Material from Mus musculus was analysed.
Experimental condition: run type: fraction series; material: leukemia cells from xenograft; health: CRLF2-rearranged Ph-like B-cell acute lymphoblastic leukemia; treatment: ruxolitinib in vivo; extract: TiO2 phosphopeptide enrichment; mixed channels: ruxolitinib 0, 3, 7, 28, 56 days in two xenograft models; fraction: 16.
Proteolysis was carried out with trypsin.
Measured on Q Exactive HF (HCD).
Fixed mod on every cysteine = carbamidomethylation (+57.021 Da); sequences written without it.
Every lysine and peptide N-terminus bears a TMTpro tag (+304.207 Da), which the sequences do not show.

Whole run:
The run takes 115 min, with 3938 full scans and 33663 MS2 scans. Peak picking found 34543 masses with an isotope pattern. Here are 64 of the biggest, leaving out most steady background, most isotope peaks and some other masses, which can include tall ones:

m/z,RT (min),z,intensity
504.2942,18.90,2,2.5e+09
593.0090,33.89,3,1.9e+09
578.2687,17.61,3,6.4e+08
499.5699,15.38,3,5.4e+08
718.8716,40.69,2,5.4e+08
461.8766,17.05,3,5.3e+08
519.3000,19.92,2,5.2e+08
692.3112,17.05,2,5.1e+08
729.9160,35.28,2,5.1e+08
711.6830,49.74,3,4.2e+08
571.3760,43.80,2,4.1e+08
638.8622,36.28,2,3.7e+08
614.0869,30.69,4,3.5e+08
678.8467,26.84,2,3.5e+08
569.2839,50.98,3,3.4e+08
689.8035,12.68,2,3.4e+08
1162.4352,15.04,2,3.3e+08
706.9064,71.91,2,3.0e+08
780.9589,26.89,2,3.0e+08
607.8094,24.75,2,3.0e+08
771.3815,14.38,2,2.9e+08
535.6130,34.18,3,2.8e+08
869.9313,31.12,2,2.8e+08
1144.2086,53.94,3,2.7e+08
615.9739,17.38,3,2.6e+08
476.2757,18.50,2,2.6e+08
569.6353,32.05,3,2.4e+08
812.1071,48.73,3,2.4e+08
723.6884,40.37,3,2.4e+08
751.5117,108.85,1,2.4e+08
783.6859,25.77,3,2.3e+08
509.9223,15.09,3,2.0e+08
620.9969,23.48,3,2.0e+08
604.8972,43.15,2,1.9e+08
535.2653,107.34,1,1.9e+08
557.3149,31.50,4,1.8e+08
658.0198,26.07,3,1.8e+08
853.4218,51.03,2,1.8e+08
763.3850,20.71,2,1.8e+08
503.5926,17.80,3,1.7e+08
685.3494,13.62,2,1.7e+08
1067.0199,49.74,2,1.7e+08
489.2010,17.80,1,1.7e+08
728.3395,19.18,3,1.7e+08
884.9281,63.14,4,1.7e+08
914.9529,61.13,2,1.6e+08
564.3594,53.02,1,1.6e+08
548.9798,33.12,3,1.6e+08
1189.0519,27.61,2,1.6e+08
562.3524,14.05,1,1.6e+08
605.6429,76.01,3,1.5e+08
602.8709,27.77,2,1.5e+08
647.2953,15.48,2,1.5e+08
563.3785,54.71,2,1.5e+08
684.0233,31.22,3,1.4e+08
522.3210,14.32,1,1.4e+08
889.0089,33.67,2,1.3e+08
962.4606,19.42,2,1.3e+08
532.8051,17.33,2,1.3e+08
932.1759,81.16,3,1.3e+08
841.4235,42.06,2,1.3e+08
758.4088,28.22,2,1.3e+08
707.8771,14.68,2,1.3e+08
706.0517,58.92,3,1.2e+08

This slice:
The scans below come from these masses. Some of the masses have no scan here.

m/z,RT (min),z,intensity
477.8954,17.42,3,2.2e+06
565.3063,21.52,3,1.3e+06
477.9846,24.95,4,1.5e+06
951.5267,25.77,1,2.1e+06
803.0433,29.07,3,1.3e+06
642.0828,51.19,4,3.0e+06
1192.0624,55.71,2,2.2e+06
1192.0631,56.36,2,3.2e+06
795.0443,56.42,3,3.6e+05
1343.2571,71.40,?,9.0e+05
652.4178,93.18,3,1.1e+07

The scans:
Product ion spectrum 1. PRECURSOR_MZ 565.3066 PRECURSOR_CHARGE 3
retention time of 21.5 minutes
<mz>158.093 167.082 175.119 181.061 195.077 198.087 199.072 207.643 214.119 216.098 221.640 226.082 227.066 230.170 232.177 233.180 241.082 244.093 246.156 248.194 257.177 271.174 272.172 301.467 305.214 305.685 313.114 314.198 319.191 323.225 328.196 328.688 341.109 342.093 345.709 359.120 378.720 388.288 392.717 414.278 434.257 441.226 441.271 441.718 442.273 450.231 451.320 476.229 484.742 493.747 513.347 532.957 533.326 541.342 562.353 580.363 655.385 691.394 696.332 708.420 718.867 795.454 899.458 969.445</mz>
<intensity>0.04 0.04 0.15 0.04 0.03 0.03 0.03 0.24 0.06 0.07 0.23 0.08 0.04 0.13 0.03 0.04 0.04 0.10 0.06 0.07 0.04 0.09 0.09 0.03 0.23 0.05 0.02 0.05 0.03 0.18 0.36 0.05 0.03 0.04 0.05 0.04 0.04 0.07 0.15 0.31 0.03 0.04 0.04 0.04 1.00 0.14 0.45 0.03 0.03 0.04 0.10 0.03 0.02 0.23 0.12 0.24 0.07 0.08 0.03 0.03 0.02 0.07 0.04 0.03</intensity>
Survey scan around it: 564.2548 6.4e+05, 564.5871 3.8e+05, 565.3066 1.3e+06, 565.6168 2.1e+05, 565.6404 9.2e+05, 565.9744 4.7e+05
Proposed peptides:
- HVNEDSQEK: 0.99
Interpreted peaks:
198.09,SQ-H2O internal
214.12,VN internal
216.10,SQ internal
221.64,b1++
226.08,NE-H2O internal
244.09,NE internal
271.17,b2++
305.21,intact tag
319.19,b3-H2O++
328.20,b3++
341.11,NED-H2O internal
345.71,y3-H2O++
359.12,NED internal
392.72,b4++
414.28,a1
441.23,b5-H2O++
441.72,b5-NH3++
442.27,b1
450.23,b5++
451.32,y1
484.74,b6-H2O++
493.75,b6++
513.35,a2
541.34,b2
562.35,y2-H2O
580.36,y2
655.39,b3
691.39,y3-NH3
708.42,y3
795.45,y4
899.46,b5

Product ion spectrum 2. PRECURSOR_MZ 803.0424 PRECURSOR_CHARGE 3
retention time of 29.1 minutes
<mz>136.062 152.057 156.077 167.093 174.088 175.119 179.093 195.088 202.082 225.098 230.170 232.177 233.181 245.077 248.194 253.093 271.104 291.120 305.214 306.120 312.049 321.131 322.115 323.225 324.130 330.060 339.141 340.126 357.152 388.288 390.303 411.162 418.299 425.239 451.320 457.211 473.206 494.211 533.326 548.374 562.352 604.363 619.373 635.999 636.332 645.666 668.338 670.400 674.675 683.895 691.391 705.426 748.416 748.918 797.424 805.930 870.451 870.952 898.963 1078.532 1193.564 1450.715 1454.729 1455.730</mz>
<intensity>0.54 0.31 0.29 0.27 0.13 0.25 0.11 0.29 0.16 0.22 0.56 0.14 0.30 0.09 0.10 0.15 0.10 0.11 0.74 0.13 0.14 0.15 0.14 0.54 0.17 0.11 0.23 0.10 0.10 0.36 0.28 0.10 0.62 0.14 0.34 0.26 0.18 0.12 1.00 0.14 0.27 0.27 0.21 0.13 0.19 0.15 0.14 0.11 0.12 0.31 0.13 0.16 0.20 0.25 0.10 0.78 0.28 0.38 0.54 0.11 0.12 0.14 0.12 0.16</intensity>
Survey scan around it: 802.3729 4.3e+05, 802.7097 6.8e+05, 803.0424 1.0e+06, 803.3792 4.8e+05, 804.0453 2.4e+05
Proposed peptides:
- IDASKNEEDEGHSNS[Phospho]S: 0.60
- IDASKNEEDEGHS[Phospho]NSS: 0.30
- another sequence or form: 0.10
Interpreted peaks for the leading candidate:
305.21,intact tag
306.12,EGH-H2O internal
321.13,HSN-H2O internal
324.13,EGH internal
339.14,HSN internal
390.30,a1
411.16,EGHS internal
418.30,b1
533.33,b2
562.35,b5++
604.36,b3
619.37,b6++
683.90,b7++
691.39,b4
705.43,ASKN internal
748.42,b8++
748.92,b8++ M+1
797.42,b9-NH3++
805.93,b9++
870.45,b10++
870.95,b10++ M+1
898.96,b11++

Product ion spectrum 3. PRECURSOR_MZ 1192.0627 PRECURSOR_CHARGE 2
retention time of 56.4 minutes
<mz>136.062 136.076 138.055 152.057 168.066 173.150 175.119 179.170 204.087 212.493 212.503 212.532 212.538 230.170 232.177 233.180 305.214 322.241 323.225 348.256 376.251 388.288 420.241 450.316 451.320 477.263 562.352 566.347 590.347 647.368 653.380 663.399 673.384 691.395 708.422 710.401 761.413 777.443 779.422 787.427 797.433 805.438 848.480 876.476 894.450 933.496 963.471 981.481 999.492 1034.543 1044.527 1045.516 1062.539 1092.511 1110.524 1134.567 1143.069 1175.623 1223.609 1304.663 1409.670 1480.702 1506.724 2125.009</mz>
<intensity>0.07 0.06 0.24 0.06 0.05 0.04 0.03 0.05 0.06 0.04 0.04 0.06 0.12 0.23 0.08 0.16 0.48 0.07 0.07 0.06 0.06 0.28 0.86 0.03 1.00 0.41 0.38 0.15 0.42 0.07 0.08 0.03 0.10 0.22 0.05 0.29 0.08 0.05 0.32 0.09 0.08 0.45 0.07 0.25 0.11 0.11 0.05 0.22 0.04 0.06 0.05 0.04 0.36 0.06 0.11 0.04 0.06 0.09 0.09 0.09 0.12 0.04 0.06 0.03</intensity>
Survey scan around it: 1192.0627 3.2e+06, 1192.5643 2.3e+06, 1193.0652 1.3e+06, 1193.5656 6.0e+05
Proposed peptides:
- DGLTNAGELESDS[Phospho]GSDK: 0.90
- DGLTNAGELES[Phospho]DSGSDK: 0.05
Interpreted peaks for the leading candidate:
305.21,intact tag
420.24,b1
451.32,y1
477.26,b2
562.35,a3
566.35,y2
590.35,b3
653.38,y3
663.40,a4
673.38,b4-H2O
691.40,b4
710.40,y4
777.44,a5
779.42,y5-H3PO4
787.43,b5-H2O
805.44,b5
848.48,a6
876.48,b6
894.45,y6-H3PO4
933.50,b7
981.48,y7-H3PO4
1034.54,a8
1044.53,b8-H2O
1045.52,b8-NH3
1062.54,b8
1110.52,y8-H3PO4
1143.07,precursor-H3PO4++
1175.62,b9
1223.61,y9-H3PO4
1304.66,b10
1409.67,y11-H3PO4
1480.70,y12-H3PO4
1506.72,b12

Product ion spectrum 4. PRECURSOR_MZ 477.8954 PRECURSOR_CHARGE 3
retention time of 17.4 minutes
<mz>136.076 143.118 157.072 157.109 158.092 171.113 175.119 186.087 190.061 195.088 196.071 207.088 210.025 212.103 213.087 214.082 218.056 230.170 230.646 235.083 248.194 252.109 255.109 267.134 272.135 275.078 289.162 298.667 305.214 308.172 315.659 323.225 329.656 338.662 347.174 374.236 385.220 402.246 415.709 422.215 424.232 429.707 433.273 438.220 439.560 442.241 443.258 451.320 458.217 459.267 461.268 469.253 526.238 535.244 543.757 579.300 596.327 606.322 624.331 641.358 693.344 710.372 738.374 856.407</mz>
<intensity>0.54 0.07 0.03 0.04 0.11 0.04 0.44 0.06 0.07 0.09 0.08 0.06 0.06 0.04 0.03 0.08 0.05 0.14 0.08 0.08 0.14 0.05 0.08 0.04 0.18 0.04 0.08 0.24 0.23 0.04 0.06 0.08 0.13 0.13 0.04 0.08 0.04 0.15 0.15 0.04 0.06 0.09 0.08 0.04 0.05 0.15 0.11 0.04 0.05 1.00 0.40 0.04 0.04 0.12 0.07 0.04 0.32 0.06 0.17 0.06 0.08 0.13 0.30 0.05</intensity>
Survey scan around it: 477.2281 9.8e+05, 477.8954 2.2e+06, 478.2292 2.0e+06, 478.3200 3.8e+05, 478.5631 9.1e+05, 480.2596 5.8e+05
Proposed peptides:
- S[Phospho]SYNHGLNR: 0.70
- SS[Phospho]YNHGLNR: 0.30
Interpreted peaks for the leading candidate:
136.08,Y immonium
143.12,GL-CO internal
157.11,y1-H2O
158.09,y1-NH3
171.11,GL internal
175.12,y1
195.09,HG internal
252.11,NH internal
272.14,y2-NH3
289.16,y2
298.67,y5++
305.21,intact tag
308.17,HGL internal
347.17,y6-NH3++
385.22,y3-NH3
402.25,y3
422.22,NHGL internal
438.22,b5-H3PO4++
442.24,y4-NH3
459.27,y4
461.27,b2-H3PO4
579.30,y5-NH3
596.33,y5
624.33,b3-H3PO4
693.34,y6-NH3
710.37,y6
738.37,b4-H3PO4
856.41,y7-NH3

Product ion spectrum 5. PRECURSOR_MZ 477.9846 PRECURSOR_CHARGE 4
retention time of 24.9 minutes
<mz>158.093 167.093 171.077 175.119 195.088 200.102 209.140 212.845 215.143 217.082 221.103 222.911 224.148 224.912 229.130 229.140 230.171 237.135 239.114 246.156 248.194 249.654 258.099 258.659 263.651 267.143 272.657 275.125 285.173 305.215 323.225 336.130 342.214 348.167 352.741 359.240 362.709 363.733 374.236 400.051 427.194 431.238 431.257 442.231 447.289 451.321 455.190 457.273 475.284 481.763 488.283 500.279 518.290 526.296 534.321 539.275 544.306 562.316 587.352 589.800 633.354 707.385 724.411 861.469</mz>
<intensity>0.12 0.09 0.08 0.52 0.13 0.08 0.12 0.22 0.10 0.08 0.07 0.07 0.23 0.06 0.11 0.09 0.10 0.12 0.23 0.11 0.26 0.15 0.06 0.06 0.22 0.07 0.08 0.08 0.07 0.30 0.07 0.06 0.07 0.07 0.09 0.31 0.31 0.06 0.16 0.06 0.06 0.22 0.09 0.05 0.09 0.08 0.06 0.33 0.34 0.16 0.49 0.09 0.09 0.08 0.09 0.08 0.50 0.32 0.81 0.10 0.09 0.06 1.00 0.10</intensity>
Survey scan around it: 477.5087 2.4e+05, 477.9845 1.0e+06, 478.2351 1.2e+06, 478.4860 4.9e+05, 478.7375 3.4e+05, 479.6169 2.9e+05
Proposed peptides:
- S[Phospho]TSATDTHHVELAR: 0.80
- ST[Phospho]SATDTHHVELAR: 0.10
- STS[Phospho]ATDTHHVELAR: 0.10
Interpreted peaks for the leading candidate:
158.09,y1-NH3
175.12,y1
209.14,HV-CO internal
217.08,TD internal
221.10,TH-H2O internal
229.13,y2-NH3
237.14,HV internal
239.11,TH internal
246.16,y2
275.13,HH internal
285.17,y5-H2O++
305.22,intact tag
342.21,y3-NH3
359.24,y3
362.71,y6++
431.24,y7++
455.19,TDTH internal
475.28,b2-H3PO4
481.76,y8++
488.28,y4
539.28,y9++
562.32,b3-H3PO4
587.35,y5
589.80,y10++
633.35,b4-H3PO4
707.39,y6-NH3
724.41,y6
861.47,y7

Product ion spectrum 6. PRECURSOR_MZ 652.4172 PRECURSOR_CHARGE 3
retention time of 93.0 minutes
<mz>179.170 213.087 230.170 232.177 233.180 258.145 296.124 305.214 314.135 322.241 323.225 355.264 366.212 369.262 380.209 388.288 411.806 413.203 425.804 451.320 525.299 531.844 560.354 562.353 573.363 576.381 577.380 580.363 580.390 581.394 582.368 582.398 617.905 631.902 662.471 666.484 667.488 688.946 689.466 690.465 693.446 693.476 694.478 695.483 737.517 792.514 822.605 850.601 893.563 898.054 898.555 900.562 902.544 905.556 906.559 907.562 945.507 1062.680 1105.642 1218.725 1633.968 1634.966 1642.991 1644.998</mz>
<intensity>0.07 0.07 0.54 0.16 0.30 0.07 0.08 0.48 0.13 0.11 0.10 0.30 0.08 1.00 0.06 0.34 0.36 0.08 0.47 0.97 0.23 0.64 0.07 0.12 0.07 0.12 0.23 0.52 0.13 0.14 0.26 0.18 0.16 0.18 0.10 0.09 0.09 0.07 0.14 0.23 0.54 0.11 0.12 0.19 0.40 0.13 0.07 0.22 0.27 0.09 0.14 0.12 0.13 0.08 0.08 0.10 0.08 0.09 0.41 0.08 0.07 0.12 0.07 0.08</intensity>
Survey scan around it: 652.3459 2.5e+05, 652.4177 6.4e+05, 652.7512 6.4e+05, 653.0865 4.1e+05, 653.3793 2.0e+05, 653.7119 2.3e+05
Proposed peptides:
- KLPDTVLEK: 0.99
Interpreted peaks:
213.09,PD internal
296.12,PDT-H2O internal
305.21,intact tag
314.14,PDT internal
369.26,b1++
413.20,PDTV internal
425.80,b2++
451.32,y1
531.84,b4++
562.35,y2-H2O
573.36,b5-H2O++
580.36,y2
582.37,b5++
631.90,b6++
693.45,y3
737.52,b1
792.51,y4
822.61,a2
850.60,b2
893.56,y5
1062.68,b4
1105.64,y7
1218.73,y8

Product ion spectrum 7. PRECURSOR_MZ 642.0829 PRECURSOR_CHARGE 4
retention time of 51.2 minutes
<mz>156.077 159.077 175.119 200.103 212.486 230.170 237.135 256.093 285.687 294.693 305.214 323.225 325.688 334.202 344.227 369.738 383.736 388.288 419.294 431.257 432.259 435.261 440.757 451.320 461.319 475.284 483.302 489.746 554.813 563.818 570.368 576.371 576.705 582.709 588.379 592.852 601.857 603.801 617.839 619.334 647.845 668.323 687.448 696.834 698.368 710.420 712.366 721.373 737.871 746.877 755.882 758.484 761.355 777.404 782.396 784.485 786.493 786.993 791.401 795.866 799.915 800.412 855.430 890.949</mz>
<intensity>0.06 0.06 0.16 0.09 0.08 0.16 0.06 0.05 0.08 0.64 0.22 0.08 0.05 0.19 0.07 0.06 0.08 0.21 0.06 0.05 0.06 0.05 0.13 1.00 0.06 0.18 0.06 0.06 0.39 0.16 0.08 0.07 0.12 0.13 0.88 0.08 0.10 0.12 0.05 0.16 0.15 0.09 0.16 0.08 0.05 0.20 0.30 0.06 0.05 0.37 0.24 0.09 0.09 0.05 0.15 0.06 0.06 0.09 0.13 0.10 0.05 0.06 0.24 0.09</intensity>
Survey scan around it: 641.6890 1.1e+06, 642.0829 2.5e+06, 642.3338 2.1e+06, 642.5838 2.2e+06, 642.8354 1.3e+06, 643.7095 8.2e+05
Proposed peptides:
- RHS[Phospho]VNLDEGESAQAVHK: 0.99
Interpreted peaks:
159.08,SA internal
200.10,AQ internal
237.14,VH internal
294.69,y2++
305.21,intact tag
334.20,b3-H3PO4++
344.23,y3++
383.74,b4-H3PO4++
435.26,y5-NH3++
440.76,b5-H3PO4++
451.32,y1
461.32,b1
489.75,b5++
554.81,b7-H3PO4++
570.37,y2-H2O
588.38,y2
603.80,b7++
619.33,b8-H3PO4++
647.85,b9-H3PO4++
668.32,b8++
687.45,y3
696.83,b9++
712.37,b10-H3PO4++
737.87,y11++
755.88,b11-H3PO4++
758.48,y4
761.36,b10++
791.40,b12-H3PO4++
795.87,b11-H2O++
855.43,b13-H3PO4++
890.95,b14-H3PO4++

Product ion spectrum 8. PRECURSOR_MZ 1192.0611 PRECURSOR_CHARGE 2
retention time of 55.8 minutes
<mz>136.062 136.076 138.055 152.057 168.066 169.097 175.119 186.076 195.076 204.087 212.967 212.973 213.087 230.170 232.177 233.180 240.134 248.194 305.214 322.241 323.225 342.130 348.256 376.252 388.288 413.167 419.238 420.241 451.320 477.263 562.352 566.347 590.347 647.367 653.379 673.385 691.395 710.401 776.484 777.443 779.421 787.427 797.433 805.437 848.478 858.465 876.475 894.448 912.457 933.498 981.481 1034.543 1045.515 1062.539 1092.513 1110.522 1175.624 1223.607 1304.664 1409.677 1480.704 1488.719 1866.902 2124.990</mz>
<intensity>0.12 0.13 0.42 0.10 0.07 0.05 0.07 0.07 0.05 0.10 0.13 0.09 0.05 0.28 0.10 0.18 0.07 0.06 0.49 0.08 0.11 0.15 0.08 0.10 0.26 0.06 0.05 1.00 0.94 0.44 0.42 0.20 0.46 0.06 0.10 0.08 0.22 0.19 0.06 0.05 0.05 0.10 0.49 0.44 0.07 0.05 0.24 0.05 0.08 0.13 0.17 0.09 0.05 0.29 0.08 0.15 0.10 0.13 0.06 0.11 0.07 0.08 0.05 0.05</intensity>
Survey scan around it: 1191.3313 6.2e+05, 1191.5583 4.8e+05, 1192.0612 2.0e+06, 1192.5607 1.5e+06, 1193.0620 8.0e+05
The same precursor as scan 3. A modification may sit on another residue here, which would move the fragments between the two sites. Recurring here: scan 3's b7, b8, b9, b10, y1, y2, y3 and y4.
Proposed peptides:
- DGLTNAGELES[Phospho]DSGSDK: 0.99
Interpreted peaks:
305.21,intact tag
420.24,b1
451.32,y1
477.26,b2
562.35,a3
566.35,y2
590.35,b3
653.38,y3
673.39,b4-H2O
691.40,b4
710.40,y4
777.44,a5
779.42,y5-H2O
787.43,b5-H2O
797.43,y5
805.44,b5
848.48,a6
858.47,b6-H2O
876.48,b6
894.45,y6-H2O
912.46,y6
933.50,b7
981.48,y7-H3PO4
1034.54,a8
1045.52,b8-NH3
1062.54,b8
1110.52,y8-H3PO4
1175.62,b9
1223.61,y9-H3PO4
1304.66,b10
1409.68,y11-H3PO4
1480.70,y12-H3PO4
1488.72,b12-H3PO4

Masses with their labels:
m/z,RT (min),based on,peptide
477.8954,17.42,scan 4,S[Phospho]SYNHGLNR (site uncertain)
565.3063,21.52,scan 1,HVNEDSQEK
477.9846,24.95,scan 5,S[Phospho]TSATDTHHVELAR (site uncertain)
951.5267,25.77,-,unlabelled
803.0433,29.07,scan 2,IDASKNEEDEGHSNS[Phospho]S (site uncertain)
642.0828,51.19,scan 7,RHS[Phospho]VNLDEGESAQAVHK
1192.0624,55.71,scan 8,DGLTNAGELES[Phospho]DSGSDK
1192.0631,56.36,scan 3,DGLTNAGELESDS[Phospho]GSDK (site uncertain)
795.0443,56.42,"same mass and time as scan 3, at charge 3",DGLTNAGELESDS[Phospho]GSDK (site uncertain)
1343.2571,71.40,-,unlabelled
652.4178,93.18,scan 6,KLPDTVLEK